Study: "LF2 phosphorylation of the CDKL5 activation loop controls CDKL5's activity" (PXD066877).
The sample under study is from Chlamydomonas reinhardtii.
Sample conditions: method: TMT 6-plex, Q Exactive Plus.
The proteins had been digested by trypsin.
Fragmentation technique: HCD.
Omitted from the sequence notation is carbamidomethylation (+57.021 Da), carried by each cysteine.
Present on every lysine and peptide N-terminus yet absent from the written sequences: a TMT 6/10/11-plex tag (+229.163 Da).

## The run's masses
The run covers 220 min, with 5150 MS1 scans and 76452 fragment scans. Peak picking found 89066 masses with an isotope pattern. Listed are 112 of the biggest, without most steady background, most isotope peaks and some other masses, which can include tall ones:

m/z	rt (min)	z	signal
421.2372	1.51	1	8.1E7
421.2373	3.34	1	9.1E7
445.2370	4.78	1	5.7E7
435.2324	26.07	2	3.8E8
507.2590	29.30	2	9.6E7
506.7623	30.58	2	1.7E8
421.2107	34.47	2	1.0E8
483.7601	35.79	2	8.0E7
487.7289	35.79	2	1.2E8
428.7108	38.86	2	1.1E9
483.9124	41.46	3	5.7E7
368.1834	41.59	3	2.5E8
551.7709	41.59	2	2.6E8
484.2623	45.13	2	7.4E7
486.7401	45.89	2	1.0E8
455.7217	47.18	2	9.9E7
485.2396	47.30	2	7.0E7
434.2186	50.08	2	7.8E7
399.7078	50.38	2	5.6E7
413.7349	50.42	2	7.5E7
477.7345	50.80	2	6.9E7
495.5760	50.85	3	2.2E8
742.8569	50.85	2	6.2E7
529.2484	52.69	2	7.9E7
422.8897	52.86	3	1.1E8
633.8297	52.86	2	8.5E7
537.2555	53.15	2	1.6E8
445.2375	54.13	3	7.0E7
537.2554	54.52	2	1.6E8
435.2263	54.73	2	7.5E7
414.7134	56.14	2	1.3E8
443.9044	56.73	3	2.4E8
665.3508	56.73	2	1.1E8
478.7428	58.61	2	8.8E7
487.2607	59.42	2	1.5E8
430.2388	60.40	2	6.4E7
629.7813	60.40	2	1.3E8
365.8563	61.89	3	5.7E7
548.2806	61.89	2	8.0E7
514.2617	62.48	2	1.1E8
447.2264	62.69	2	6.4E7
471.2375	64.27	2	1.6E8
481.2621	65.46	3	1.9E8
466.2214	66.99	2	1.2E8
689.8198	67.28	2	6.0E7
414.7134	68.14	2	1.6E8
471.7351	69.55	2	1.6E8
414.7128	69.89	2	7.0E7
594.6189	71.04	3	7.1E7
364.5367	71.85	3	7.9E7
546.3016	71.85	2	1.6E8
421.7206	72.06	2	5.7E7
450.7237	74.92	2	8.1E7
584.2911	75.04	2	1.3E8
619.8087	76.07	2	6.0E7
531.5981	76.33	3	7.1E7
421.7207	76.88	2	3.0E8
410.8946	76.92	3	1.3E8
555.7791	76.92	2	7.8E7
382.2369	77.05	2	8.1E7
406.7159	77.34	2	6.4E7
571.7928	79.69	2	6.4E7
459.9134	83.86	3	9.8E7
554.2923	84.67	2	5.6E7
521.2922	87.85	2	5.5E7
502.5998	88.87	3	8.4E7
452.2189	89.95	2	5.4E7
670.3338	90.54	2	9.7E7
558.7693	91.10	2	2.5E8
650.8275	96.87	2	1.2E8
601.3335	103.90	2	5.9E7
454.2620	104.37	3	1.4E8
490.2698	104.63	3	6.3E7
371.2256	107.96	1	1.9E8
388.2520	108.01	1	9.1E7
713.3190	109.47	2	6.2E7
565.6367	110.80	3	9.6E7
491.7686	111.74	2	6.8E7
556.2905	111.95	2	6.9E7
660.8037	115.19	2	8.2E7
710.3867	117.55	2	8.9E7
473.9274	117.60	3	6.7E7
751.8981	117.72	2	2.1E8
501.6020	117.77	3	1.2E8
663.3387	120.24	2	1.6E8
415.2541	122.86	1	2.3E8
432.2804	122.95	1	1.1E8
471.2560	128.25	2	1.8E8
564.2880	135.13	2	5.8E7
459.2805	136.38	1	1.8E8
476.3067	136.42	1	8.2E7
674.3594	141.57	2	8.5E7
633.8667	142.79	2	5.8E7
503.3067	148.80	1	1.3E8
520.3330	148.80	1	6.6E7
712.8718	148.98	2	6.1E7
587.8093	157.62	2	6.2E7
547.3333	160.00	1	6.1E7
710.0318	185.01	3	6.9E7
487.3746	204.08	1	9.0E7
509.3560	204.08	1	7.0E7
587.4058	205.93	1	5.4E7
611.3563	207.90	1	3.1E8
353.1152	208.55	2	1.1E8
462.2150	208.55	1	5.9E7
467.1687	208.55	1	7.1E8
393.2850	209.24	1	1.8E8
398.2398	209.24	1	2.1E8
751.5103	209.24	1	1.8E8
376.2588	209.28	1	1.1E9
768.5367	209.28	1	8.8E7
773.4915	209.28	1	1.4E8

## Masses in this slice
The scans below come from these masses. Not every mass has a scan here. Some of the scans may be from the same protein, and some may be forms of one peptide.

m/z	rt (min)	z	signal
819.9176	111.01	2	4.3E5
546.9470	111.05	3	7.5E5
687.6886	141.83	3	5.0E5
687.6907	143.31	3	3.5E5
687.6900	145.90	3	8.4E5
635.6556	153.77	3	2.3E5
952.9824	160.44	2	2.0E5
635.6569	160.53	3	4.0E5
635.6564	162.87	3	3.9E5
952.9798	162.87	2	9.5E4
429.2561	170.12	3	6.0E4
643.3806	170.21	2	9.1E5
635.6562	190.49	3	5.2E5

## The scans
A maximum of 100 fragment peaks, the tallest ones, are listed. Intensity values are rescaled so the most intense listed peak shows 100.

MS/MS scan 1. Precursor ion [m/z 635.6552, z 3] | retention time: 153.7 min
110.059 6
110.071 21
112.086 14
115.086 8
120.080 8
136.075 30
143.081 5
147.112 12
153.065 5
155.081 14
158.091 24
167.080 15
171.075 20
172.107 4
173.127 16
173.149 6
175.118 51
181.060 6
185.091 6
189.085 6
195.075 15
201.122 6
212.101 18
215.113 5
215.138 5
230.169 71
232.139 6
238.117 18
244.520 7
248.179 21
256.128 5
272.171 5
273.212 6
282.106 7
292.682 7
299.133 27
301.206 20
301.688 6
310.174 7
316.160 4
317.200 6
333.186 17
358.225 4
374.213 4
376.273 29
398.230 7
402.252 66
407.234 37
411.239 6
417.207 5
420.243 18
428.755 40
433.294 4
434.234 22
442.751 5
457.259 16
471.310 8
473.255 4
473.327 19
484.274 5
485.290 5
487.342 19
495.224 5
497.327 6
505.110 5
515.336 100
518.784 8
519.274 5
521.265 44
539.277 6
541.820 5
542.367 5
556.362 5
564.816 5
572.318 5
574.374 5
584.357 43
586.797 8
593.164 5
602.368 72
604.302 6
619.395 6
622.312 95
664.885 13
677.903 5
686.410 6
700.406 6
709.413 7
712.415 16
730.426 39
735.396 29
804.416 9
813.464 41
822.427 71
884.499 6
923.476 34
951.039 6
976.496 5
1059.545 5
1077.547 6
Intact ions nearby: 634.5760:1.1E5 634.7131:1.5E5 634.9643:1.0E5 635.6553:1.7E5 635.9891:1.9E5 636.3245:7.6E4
What each peak is:
* 515.336 = b3
* 622.312 = y6
* 602.368 = b4
* 230.169 = intact tag
* 822.427 = y8
* 402.252 = b2
* 175.118 = y1
* 521.265 = y5
* 584.357 = b4-18
* 813.464 = b6-98
* 730.426 = b5
* 923.476 = y9
* 735.396 = y7
* 158.091 = y1-17
* 434.234 = y4
* 301.206 = b1
* 171.075 = int TS-18
* 487.342 = a3
* 333.186 = y3
* 173.127 = int LS-28
* 712.415 = b5-18
* 112.086 = imm. R-17
* 804.416 = y8-18
* 884.499 = b7-98
* 1077.547 = y11-98
* 539.277 = y11-98^2
* 232.139 = y2
* 201.122 = int LS
* 497.327 = b3-18
* 273.212 = a1
* 189.085 = int TS
* 604.302 = y6-18
* 574.374 = a4
* 215.113 = y2-17
* 215.138 = int TL
* 976.496 = y10-18
* 417.207 = y4-17
* 316.160 = y3-17
Top candidate: ATLSQT[Phospho]ATSLTSTTGR
Assignment confidence: 0.99
Source protein: Calponin-homology (CH) domain-containing protein (CHLRE_10g418150v5, A0A2K3D8Z6)

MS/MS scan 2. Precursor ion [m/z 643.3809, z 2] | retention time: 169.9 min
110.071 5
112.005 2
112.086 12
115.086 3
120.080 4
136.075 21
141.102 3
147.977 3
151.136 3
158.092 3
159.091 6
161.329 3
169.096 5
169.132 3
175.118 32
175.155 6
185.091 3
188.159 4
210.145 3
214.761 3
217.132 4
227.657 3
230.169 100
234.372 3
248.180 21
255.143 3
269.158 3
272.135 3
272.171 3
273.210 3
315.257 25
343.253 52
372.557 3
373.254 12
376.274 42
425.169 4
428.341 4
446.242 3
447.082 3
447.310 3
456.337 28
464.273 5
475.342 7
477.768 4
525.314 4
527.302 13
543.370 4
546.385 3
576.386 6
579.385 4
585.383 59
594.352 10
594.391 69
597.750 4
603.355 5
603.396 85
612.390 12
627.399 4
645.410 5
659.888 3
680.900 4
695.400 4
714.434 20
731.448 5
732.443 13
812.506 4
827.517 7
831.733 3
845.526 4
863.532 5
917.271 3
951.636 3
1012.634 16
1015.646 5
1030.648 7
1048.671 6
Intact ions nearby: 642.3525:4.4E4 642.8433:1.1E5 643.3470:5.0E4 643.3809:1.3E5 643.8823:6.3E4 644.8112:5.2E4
What each peak is:
* 230.169 = intact tag
* 594.391 = precursor-98^2
* 343.253 = b1
* 376.274 = y1
* 456.337 = b2
* 315.257 = a1
* 732.443 = y5-98
* 612.390 = b4-98
* 475.342 = y2
* 576.386 = y3
* 645.410 = y4-98
* 845.526 = y6-98
* 812.506 = b6-98
* 543.370 = b3
* 428.341 = a2
Top candidate: LISS[Phospho]TVK
Assignment confidence: 0.98
Source protein: Calponin-homology (CH) domain-containing protein (CHLRE_10g418150v5, A0A2K3D8Z6)

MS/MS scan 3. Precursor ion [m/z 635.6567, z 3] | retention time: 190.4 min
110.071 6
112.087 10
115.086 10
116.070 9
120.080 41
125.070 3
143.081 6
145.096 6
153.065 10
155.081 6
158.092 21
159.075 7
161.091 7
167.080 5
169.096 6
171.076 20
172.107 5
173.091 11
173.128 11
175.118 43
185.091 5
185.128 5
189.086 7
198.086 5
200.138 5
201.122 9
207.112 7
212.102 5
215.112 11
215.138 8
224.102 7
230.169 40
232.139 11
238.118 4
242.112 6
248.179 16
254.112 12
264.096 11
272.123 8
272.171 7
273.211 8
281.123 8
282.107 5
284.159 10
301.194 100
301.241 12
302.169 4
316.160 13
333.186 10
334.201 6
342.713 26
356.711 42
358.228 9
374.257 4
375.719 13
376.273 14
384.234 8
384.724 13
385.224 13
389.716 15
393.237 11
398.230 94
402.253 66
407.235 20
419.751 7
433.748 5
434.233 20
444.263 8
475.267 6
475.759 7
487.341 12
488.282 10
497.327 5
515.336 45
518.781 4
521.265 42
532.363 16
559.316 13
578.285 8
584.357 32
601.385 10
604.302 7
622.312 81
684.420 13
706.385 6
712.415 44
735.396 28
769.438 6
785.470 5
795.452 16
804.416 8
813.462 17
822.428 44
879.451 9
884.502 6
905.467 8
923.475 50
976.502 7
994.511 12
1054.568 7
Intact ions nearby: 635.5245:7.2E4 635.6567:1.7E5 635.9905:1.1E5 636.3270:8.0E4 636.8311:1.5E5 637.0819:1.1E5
Same precursor as scan 1, but 37 min later. A modification may sit on another residue here, which would move the fragments between the two sites. The peaks in common include that scan's y2, y3, y4, y5, y6, y7, y8 and y9.
What each peak is:
* 622.312 = y6
* 402.253 = b2
* 923.475 = y9
* 515.336 = b3
* 712.415 = b5-98
* 822.428 = y8
* 175.118 = y1
* 521.265 = y5
* 230.169 = intact tag
* 584.357 = b4-98
* 735.396 = y7
* 158.092 = y1-17
* 434.233 = y4
* 171.076 = int TS-18
* 813.462 = b6-98
* 316.160 = y3-17
* 994.511 = y10
* 487.341 = a3
* 173.128 = int SL-28
* 215.112 = y2-17
* 232.139 = y2
* 173.091 = int TA
* 333.186 = y3
* 284.159 = int TSL-18
* 112.087 = imm. R-17
* 201.122 = int SL
* 804.416 = y8-18
* 215.138 = int TL
* 273.211 = a1
* 905.467 = y9-18
* 976.502 = y10-18
* 604.302 = y6-18
* 159.075 = int TG
* 189.086 = int TS
* 161.091 = int TS-28
* 145.096 = int TA-28
* 155.081 = int TA-18
* 884.502 = b7-98
* 497.327 = b3-18
* 374.257 = a2
* 302.169 = int TSL
Top candidate: ATLS[Phospho]QTATSLTSTTGR
Assignment confidence: 0.98
Source protein: Calponin-homology (CH) domain-containing protein (CHLRE_10g418150v5, A0A2K3D8Z6)

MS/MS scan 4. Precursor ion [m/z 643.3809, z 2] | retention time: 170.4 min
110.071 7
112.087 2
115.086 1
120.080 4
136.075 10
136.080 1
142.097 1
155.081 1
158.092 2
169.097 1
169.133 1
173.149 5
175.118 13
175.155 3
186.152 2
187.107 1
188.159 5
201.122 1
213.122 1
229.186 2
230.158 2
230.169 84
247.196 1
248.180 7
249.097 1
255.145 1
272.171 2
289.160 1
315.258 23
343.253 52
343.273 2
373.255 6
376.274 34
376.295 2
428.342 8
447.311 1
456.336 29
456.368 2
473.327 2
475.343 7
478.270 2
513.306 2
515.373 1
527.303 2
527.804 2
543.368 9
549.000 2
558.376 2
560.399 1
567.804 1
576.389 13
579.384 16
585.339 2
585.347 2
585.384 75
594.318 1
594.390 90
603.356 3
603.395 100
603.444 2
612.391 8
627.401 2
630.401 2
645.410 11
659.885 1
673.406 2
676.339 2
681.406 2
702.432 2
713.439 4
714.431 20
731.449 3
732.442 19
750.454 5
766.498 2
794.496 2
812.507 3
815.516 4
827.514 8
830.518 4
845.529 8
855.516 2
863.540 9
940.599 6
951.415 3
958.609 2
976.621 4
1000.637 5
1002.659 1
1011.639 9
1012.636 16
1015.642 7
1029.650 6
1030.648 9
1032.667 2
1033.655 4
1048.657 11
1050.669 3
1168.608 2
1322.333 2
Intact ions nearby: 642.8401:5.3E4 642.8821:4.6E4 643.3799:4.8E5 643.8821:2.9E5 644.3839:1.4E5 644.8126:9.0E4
Same precursor as scan 2. Recurring here: that scan's b1, b2, b3, y1, y2 and y3.
What each peak is:
* 594.390 = precursor-98^2
* 230.169 = intact tag
* 343.253 = b1
* 376.274 = y1
* 456.336 = b2
* 315.258 = a1
* 732.442 = y5-98
* 576.389 = y3
* 645.410 = y4-98
* 543.368 = b3
* 612.391 = b4-98
* 428.342 = a2
* 845.529 = y6-98
* 475.343 = y2
* 713.439 = b5-98
* 812.507 = b6-98
* 558.376 = y3-18
* 515.373 = a3
Top candidate: LISS[Phospho]TVK
Assignment confidence: 0.90
Next best: LISST[Phospho]VK (confidence 0.10)
Source protein: Calponin-homology (CH) domain-containing protein (CHLRE_10g418150v5, A0A2K3D8Z6)

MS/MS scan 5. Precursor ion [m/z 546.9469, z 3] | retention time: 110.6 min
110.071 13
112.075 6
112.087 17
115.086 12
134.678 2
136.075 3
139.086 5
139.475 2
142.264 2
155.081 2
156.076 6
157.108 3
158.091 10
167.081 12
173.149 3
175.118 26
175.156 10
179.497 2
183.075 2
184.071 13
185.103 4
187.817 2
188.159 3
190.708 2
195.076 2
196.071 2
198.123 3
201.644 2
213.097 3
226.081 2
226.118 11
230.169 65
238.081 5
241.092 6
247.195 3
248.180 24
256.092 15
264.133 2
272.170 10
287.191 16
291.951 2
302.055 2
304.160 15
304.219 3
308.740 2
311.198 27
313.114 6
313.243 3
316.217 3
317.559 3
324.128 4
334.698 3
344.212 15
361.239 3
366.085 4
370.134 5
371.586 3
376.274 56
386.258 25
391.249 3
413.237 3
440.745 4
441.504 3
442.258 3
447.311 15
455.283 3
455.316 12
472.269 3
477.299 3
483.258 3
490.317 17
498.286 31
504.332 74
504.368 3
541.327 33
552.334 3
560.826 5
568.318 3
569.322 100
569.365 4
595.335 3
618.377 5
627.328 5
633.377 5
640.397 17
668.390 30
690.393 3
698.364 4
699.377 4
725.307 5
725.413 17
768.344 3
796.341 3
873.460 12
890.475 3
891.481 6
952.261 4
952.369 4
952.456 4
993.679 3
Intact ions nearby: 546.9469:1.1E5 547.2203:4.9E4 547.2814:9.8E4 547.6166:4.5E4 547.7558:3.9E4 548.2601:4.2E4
What each peak is:
* 569.322 = b5
* 504.332 = y3
* 230.169 = intact tag
* 376.274 = y1
* 541.327 = a5
* 498.286 = b4
* 668.390 = b6
* 640.397 = a6
* 725.413 = b7
* 287.191 = b1
* 447.311 = y2
* 344.212 = b2
* 873.460 = y8-98
* 226.118 = int PGA
* 633.377 = y4
* 690.393 = y5
* 316.217 = a2
Top candidate: GGPGAVGGS[Phospho]GEGAK
Assignment confidence: 0.99
Source protein: Calponin-homology (CH) domain-containing protein (CHLRE_10g418150v5, A0A2K3D8Z6)

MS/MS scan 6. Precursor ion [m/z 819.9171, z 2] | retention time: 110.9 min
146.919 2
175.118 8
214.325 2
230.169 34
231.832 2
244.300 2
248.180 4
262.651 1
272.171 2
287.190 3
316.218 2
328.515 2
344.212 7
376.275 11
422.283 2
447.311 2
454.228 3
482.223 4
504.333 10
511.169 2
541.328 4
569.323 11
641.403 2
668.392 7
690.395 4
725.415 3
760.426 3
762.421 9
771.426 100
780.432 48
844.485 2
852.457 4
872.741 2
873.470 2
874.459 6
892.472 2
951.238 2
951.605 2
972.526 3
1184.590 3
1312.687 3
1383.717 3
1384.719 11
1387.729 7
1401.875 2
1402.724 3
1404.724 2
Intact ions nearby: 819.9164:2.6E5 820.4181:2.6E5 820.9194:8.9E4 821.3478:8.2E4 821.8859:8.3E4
Same neutral mass as scan 5, in a different charge state and at about the same time. The peaks in common include scan 5's b2, b5, b6, b7, y1, y2, y3 and y5.
What each peak is:
* 230.169 = intact tag
* 569.323 = b5
* 376.275 = y1
* 504.333 = y3
* 344.212 = b2
* 668.392 = b6
* 541.328 = a5
* 690.395 = y5
* 972.526 = y9-98
* 725.415 = b7
* 287.190 = b1
* 316.218 = a2
* 447.311 = y2
Top candidate: GGPGAVGGS[Phospho]GEGAK
Assignment confidence: 0.99
Source protein: Calponin-homology (CH) domain-containing protein (CHLRE_10g418150v5, A0A2K3D8Z6)

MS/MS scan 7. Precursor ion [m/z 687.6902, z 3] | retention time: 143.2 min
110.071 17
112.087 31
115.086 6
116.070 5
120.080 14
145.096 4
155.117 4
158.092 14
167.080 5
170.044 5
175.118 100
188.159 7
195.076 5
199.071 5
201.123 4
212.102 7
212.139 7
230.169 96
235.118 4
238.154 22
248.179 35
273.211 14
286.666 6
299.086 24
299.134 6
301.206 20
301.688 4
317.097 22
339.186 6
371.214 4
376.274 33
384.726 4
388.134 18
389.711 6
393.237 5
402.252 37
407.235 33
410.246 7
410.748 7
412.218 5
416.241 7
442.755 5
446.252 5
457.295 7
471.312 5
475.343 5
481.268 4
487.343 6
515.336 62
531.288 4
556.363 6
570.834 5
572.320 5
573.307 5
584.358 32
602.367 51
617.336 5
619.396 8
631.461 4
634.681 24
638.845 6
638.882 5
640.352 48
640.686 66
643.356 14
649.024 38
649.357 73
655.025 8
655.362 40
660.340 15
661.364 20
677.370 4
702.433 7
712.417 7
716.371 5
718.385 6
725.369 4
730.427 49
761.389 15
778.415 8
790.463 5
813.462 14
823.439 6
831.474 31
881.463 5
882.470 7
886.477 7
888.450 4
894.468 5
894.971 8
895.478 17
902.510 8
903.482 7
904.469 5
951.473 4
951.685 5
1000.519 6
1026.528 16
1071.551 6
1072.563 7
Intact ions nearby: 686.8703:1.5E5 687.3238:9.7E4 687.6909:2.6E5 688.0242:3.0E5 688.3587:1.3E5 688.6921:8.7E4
What each peak is:
* 175.118 = y1
* 230.169 = intact tag
* 515.336 = b3
* 602.367 = b4
* 730.427 = b5
* 402.252 = b2
* 584.358 = b4-18
* 831.474 = b6
* 112.087 = imm. R-17
* 301.206 = b1
* 895.478 = b16-98^2 isotope
* 660.340 = y6-17
* 761.389 = y7-17
* 273.211 = a1
* 813.462 = b6-18
* 158.092 = y1-17
* 902.510 = b7
* 894.971 = b16-98^2
* 778.415 = y7
* 655.025 = precursor-98^3
* 712.417 = b5-18
* 702.433 = a5
* 339.186 = y6^2
* 389.711 = y7^2
* 487.343 = a3
* 286.666 = y5-18^2
* 573.307 = y5-17
* 572.320 = y5-18
* 446.252 = y8^2
* 617.336 = y12-98^2
* 677.370 = y6
* 371.214 = y3-17
* 531.288 = y10-98^2
Top candidate: ATLSQTATS[Phospho]LTSTTGRR
Assignment confidence: 0.50
Next best: ATLSQTAT[Phospho]SLTSTTGRR (confidence 0.50)
Source protein: Calponin-homology (CH) domain-containing protein (CHLRE_10g418150v5, A0A2K3D8Z6)

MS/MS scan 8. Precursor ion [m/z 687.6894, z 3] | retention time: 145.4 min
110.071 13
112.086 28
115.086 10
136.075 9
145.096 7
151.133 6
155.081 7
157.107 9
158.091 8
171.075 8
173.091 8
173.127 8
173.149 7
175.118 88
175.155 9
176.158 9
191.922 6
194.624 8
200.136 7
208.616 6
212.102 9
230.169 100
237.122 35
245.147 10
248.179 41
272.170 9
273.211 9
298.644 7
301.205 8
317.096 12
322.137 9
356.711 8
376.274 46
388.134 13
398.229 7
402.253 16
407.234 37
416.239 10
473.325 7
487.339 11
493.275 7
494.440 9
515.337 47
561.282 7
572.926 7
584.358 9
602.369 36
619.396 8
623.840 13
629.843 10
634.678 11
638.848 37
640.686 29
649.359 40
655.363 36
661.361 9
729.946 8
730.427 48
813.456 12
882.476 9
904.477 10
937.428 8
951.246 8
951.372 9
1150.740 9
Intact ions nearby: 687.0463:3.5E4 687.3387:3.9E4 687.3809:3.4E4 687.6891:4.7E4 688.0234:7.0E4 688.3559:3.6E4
What each peak is:
* 230.169 = intact tag
* 175.118 = y1
* 730.427 = b5
* 515.337 = b3
* 602.369 = b4
* 112.086 = imm. R-17
* 402.253 = b2
* 813.456 = b6-18
* 487.339 = a3
* 245.147 = y4^2
* 273.211 = a1
* 157.107 = y1-18
* 584.358 = b4-18
* 158.091 = y1-17
* 194.624 = y3^2
* 301.205 = b1
Top candidate: ATLSQTATSLTS[Phospho]TTGRR
Assignment confidence: 0.25
Next best: ATLSQTATSLTST[Phospho]TGRR (confidence 0.15); ATLSQTATS[Phospho]LTSTTGRR (confidence 0.15); ATLSQTATSLT[Phospho]STTGRR (confidence 0.15)
Source protein: Calponin-homology (CH) domain-containing protein (CHLRE_10g418150v5, A0A2K3D8Z6), if the peptide is right

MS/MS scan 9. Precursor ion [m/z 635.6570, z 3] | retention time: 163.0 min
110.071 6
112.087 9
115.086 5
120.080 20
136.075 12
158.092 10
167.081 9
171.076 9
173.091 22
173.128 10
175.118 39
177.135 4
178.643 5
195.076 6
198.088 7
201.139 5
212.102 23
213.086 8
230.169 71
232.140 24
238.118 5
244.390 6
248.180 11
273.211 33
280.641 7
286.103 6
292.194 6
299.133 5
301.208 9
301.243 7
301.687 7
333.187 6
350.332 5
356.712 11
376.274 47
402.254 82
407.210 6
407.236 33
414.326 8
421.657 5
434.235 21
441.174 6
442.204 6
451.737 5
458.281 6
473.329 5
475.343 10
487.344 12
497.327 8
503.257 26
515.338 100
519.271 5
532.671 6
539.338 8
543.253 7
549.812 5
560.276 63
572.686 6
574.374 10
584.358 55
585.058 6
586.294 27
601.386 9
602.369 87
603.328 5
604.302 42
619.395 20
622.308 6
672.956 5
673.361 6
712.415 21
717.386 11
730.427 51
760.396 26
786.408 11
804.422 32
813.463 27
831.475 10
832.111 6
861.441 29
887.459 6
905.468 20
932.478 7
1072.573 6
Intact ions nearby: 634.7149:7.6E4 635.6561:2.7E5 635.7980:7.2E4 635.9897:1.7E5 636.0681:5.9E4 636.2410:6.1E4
Same precursor as scan 3, but 27 min earlier. A modification may sit on another residue here, which would move the fragments between the two sites. Shared peaks include that scan's b2, b3, y1, y2, y3 and y4.
What each peak is:
* 515.338 = b3
* 602.369 = b4
* 402.254 = b2
* 230.169 = intact tag
* 584.358 = b4-18
* 730.427 = b5
* 604.302 = y6-98
* 175.118 = y1
* 273.211 = a1
* 804.422 = y8-98
* 813.463 = b6-18
* 503.257 = y5-98
* 232.140 = y2
* 173.091 = int TA
* 434.235 = y4
* 712.415 = b5-18
* 905.468 = y9-98
* 487.344 = a3
* 717.386 = y7-98
* 574.374 = a4
* 158.092 = y1-17
* 831.475 = b6
* 112.087 = imm. R-17
* 301.208 = b1
* 497.327 = b3-18
* 333.187 = y3
* 1072.573 = b9-18
Top candidate: ATLSQTATSLTS[Phospho]TTGR
Assignment confidence: 0.95
Source protein: Calponin-homology (CH) domain-containing protein (CHLRE_10g418150v5, A0A2K3D8Z6)

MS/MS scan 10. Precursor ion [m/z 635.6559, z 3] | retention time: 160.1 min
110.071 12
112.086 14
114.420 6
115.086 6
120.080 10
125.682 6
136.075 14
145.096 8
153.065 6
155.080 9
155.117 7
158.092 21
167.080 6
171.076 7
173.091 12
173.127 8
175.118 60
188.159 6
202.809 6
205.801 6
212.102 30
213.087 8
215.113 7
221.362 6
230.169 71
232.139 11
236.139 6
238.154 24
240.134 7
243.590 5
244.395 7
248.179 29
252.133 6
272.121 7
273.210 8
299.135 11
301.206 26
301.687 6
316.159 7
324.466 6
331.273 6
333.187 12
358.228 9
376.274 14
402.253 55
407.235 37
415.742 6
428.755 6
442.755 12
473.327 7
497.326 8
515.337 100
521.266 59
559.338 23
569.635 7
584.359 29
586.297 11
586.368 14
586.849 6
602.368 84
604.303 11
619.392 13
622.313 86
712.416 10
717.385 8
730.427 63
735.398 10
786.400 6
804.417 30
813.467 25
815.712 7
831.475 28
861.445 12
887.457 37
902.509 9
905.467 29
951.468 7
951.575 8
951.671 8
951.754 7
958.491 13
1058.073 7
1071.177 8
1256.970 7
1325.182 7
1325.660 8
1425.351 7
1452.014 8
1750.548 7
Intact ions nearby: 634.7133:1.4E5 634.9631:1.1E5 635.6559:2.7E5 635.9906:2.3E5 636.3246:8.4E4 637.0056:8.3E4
Same precursor as scan 1, but 6 min later. A modification may sit on another residue here, which would move the fragments between the two sites. Shared peaks include scan 1's b4, b5, y1, y2, y3, y5, y6 and y7.
What each peak is:
* 515.337 = b3
* 622.313 = y6
* 602.368 = b4
* 230.169 = intact tag
* 730.427 = b5
* 175.118 = y1
* 521.266 = y5
* 402.253 = b2
* 804.417 = y8-98
* 584.359 = b4-18
* 905.467 = y9-98
* 831.475 = b6
* 301.206 = b1
* 813.467 = b6-18
* 158.092 = y1-17
* 112.086 = imm. R-17
* 173.091 = int TA
* 333.187 = y3
* 232.139 = y2
* 604.303 = y6-18
* 735.398 = y7
* 712.416 = b5-18
* 902.509 = b7
* 155.080 = int TA-18
* 145.096 = int TA-28
* 717.385 = y7-18
* 273.210 = a1
* 497.326 = b3-18
* 215.113 = y2-17
* 316.159 = y3-17
* 252.133 = y5-18^2
Top candidate: ATLSQTATS[Phospho]LTSTTGR
Assignment confidence: 0.95
Next best: ATLSQTAT[Phospho]SLTSTTGR (confidence 0.05)
Source protein: Calponin-homology (CH) domain-containing protein (CHLRE_10g418150v5, A0A2K3D8Z6)

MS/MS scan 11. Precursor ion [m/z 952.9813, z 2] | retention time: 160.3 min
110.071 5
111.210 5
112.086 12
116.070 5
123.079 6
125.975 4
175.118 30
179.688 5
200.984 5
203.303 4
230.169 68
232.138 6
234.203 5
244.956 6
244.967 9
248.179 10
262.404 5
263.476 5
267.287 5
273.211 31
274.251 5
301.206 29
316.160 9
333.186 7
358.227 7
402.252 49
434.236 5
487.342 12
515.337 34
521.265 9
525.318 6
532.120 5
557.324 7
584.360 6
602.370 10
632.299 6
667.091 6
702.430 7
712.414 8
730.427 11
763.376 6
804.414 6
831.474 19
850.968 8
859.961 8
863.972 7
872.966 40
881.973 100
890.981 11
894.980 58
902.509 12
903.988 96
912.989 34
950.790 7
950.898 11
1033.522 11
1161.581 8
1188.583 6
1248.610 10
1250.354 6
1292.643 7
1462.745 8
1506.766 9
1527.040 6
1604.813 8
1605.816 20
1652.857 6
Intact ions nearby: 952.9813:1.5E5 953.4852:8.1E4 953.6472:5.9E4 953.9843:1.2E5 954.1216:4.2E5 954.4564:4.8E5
Same neutral mass as scan 3, in a different charge state, but 30 min earlier. A modification may sit on another residue here, which would move the fragments between the two sites. Shared peaks include that scan's b2, b3, y1, y2, y3, y4 and y5.
What each peak is:
* 903.988 = precursor-98^2
* 230.169 = intact tag
* 402.252 = b2
* 515.337 = b3
* 273.211 = a1
* 175.118 = y1
* 301.206 = b1
* 831.474 = b6
* 902.509 = b7
* 112.086 = imm. R-17
* 487.342 = a3
* 730.427 = b5
* 602.370 = b4
* 316.160 = y3-17
* 1506.766 = y15-98
* 521.265 = y5
* 712.414 = b5-18
* 333.186 = y3
* 702.430 = a5
* 1292.643 = y13-98
* 804.414 = y8-98
* 232.138 = y2
* 584.360 = b4-18
* 434.236 = y4
Top candidate: ATLSQTATS[Phospho]LTSTTGR
Assignment confidence: 0.65
Next best: ATLSQTATSLT[Phospho]STTGR (confidence 0.25); ATLSQTAT[Phospho]SLTSTTGR (confidence 0.05)
Source protein: Calponin-homology (CH) domain-containing protein (CHLRE_10g418150v5, A0A2K3D8Z6)

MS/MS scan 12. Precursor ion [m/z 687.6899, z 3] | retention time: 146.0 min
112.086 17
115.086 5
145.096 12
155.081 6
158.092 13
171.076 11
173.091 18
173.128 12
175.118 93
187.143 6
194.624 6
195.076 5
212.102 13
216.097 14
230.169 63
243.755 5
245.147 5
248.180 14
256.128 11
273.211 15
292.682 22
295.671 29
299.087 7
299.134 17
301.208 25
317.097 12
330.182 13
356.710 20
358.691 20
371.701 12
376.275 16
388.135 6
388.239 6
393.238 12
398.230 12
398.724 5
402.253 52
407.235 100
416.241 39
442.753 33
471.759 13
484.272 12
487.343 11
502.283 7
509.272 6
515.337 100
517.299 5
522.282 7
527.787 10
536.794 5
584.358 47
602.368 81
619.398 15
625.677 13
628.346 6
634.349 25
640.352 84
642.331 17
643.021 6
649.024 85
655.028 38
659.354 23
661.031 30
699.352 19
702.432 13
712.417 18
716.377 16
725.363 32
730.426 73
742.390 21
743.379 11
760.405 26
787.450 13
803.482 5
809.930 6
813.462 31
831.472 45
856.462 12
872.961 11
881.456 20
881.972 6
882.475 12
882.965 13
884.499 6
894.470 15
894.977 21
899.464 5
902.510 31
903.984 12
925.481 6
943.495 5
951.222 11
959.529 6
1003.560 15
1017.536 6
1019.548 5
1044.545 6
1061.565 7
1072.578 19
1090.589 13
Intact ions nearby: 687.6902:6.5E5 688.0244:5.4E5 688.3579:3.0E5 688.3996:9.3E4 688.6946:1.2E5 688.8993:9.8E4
Compared with scan 9, this peptide measures about 156.10 Da heavier. Recurring here: scan 9's b1, b2, b3, b4, b5, b6 and y1. Moved by the same mass: that scan's y2 to 388.239 (y3 here).
What each peak is:
* 515.337 = b3
* 175.118 = y1
* 602.368 = b4
* 730.426 = b5
* 230.169 = intact tag
* 402.253 = b2
* 584.358 = b4-18
* 831.472 = b6
* 655.028 = precursor-98^3
* 902.510 = b7
* 813.462 = b6-18
* 295.671 = y5^2
* 760.405 = y7-98
* 301.208 = b1
* 659.354 = y6-98
* 894.977 = b16-98^2
* 1072.578 = b9-18
* 173.091 = int TA
* 712.417 = b5-18
* 112.086 = imm. R-17
* 273.211 = a1
* 1003.560 = b8
* 216.097 = int SQ
* 330.182 = y6-98^2
* 702.432 = a5
* 1090.589 = b9
* 158.092 = y1-17
* 145.096 = int TA-28
* 487.343 = a3
* 1061.565 = y10-98
* 884.499 = b7-18
* 194.624 = y3^2
* 388.239 = y3
* 155.081 = int TA-18
* 245.147 = y4^2
* 803.482 = a6
Top candidate: ATLSQTATSLTS[Phospho]TTGRR
Assignment confidence: 0.60
Next best: ATLSQTATSLTST[Phospho]TGRR (confidence 0.25); ATLSQTATSLTSTT[Phospho]GRR (confidence 0.10)
Source protein: Calponin-homology (CH) domain-containing protein (CHLRE_10g418150v5, A0A2K3D8Z6)

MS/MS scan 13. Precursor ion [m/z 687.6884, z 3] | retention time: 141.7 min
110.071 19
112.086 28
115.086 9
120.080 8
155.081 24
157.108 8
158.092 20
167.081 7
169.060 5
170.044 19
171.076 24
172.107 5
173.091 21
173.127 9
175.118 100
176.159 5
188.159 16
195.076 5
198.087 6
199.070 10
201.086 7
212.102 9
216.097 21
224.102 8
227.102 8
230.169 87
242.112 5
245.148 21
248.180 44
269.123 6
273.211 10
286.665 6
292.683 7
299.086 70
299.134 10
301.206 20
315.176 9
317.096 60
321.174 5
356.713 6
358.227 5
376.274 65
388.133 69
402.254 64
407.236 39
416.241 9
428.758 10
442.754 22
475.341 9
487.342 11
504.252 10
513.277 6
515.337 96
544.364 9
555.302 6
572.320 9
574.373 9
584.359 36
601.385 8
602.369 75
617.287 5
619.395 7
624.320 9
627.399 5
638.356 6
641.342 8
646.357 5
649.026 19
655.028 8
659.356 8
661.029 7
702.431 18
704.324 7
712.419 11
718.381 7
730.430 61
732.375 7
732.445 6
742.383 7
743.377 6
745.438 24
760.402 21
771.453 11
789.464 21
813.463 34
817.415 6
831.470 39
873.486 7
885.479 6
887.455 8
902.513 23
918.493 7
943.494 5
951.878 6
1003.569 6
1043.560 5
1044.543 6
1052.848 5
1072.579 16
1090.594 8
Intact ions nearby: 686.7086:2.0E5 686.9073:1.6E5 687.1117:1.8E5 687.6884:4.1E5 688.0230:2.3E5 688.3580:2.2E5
Relative to scan 9, the neutral mass is about 156.09 Da heavier. Recurring here: that scan's b1, b2, b3, b4, b5, b6 and y1.
What each peak is:
* 175.118 = y1
* 515.337 = b3
* 230.169 = intact tag
* 602.369 = b4
* 402.254 = b2
* 730.430 = b5
* 831.470 = b6
* 584.359 = b4-18
* 813.463 = b6-18
* 112.086 = imm. R-17
* 902.513 = b7
* 245.148 = y4^2
* 760.402 = y7-98
* 301.206 = b1
* 158.092 = y1-17
* 702.431 = a5
* 1072.579 = b9-18
* 712.419 = b5-18
* 487.342 = a3
* 273.211 = a1
* 572.320 = y5-98
* 574.373 = a4
* 315.176 = int TGR
* 157.108 = y1-18
* 1090.594 = b9
* 659.356 = y6-98
* 655.028 = precursor-98^3
* 873.486 = y8-98
* 286.665 = y5-98^2
* 885.479 = b7-17
Top candidate: ATLSQTATSLTST[Phospho]TGRR
Assignment confidence: 0.65
Next best: ATLSQTATSLTSTT[Phospho]GRR (confidence 0.15); ATLSQTATSLTS[Phospho]TTGRR (confidence 0.15)
Source protein: Calponin-homology (CH) domain-containing protein (CHLRE_10g418150v5, A0A2K3D8Z6)

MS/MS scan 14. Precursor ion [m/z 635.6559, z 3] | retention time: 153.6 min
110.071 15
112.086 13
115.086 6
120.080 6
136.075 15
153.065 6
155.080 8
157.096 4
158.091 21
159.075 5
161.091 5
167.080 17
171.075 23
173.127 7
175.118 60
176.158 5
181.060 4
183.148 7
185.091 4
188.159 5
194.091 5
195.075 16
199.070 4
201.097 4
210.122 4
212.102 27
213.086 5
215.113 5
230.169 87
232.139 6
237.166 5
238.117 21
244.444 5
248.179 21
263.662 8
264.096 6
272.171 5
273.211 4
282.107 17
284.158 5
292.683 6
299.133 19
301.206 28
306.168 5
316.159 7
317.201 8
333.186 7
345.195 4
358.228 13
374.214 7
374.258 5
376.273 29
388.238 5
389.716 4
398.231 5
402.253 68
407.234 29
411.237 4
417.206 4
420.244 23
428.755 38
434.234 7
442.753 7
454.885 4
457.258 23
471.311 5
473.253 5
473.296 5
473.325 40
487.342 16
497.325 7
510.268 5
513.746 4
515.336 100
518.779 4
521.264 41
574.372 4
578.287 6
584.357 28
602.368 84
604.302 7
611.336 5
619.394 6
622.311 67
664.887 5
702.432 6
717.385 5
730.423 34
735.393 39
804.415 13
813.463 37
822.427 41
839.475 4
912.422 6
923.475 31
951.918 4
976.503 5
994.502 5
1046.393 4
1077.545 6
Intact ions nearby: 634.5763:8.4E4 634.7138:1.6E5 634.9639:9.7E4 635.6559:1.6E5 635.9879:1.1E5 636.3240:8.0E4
The same precursor as scan 10, but 6 min earlier. A modification may sit on another residue here, which would move the fragments between the two sites. Recurring here: that scan's b4, b5, y1, y2, y3, y5, y6 and y7.
What each peak is:
* 515.336 = b3
* 230.169 = intact tag
* 602.368 = b4
* 402.253 = b2
* 622.311 = y6
* 175.118 = y1
* 521.264 = y5
* 822.427 = y8
* 735.393 = y7
* 813.463 = b6-98
* 730.423 = b5
* 923.475 = y9
* 584.357 = b4-18
* 301.206 = b1
* 158.091 = y1-17
* 487.342 = a3
* 112.086 = imm. R-17
* 804.415 = y8-18
* 316.159 = y3-17
* 434.234 = y4
* 497.325 = b3-18
* 604.302 = y6-18
* 333.186 = y3
* 232.139 = y2
* 1077.545 = y11-98
* 702.432 = a5
* 374.258 = a2
* 215.113 = y2-17
* 717.385 = y7-18
* 994.502 = y10
* 976.503 = y10-18
* 159.075 = int TG
* 417.206 = y4-17
* 574.372 = a4
* 273.211 = a1
Top candidate: ATLSQT[Phospho]ATSLTSTTGR
Assignment confidence: 0.99
Source protein: Calponin-homology (CH) domain-containing protein (CHLRE_10g418150v5, A0A2K3D8Z6)

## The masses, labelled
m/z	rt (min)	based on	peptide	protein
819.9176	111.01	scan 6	GGPGAVGGS[Phospho]GEGAK	Calponin-homology (CH) domain-containing protein (A0A2K3D8Z6)
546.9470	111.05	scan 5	GGPGAVGGS[Phospho]GEGAK	Calponin-homology (CH) domain-containing protein (A0A2K3D8Z6)
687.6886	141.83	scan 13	ATLSQTATSLTST[Phospho]TGRR (site uncertain)	Calponin-homology (CH) domain-containing protein (A0A2K3D8Z6)
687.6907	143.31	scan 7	ATLSQTATS[Phospho]LTSTTGRR (site uncertain)	Calponin-homology (CH) domain-containing protein (A0A2K3D8Z6)
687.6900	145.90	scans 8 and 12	ATLSQTATSLTS[Phospho]TTGRR (site uncertain)	Calponin-homology (CH) domain-containing protein (A0A2K3D8Z6)
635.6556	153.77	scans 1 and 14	ATLSQT[Phospho]ATSLTSTTGR	Calponin-homology (CH) domain-containing protein (A0A2K3D8Z6)
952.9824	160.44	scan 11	ATLSQTATS[Phospho]LTSTTGR (site uncertain)	Calponin-homology (CH) domain-containing protein (A0A2K3D8Z6)
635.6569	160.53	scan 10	ATLSQTATS[Phospho]LTSTTGR (site uncertain)	Calponin-homology (CH) domain-containing protein (A0A2K3D8Z6)
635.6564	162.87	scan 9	ATLSQTATSLTS[Phospho]TTGR	Calponin-homology (CH) domain-containing protein (A0A2K3D8Z6)
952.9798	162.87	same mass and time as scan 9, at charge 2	ATLSQTATSLTS[Phospho]TTGR	Calponin-homology (CH) domain-containing protein (A0A2K3D8Z6)
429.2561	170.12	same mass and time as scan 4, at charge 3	LISS[Phospho]TVK (site uncertain)	Calponin-homology (CH) domain-containing protein (A0A2K3D8Z6)
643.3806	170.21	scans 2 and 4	LISS[Phospho]TVK	Calponin-homology (CH) domain-containing protein (A0A2K3D8Z6)
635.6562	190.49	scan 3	ATLS[Phospho]QTATSLTSTTGR	Calponin-homology (CH) domain-containing protein (A0A2K3D8Z6)

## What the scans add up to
- Scans 1, 2, 3, 4, 5, 6, 7, 9, 10, 11, 12, 13 and 14: 4 peptides of Calponin-homology (CH) domain-containing protein (CHLRE_10g418150v5, A0A2K3D8Z6). These scans cover residues 5-21 and 170-190 of its 222 residues. Scan 8 may belong here too.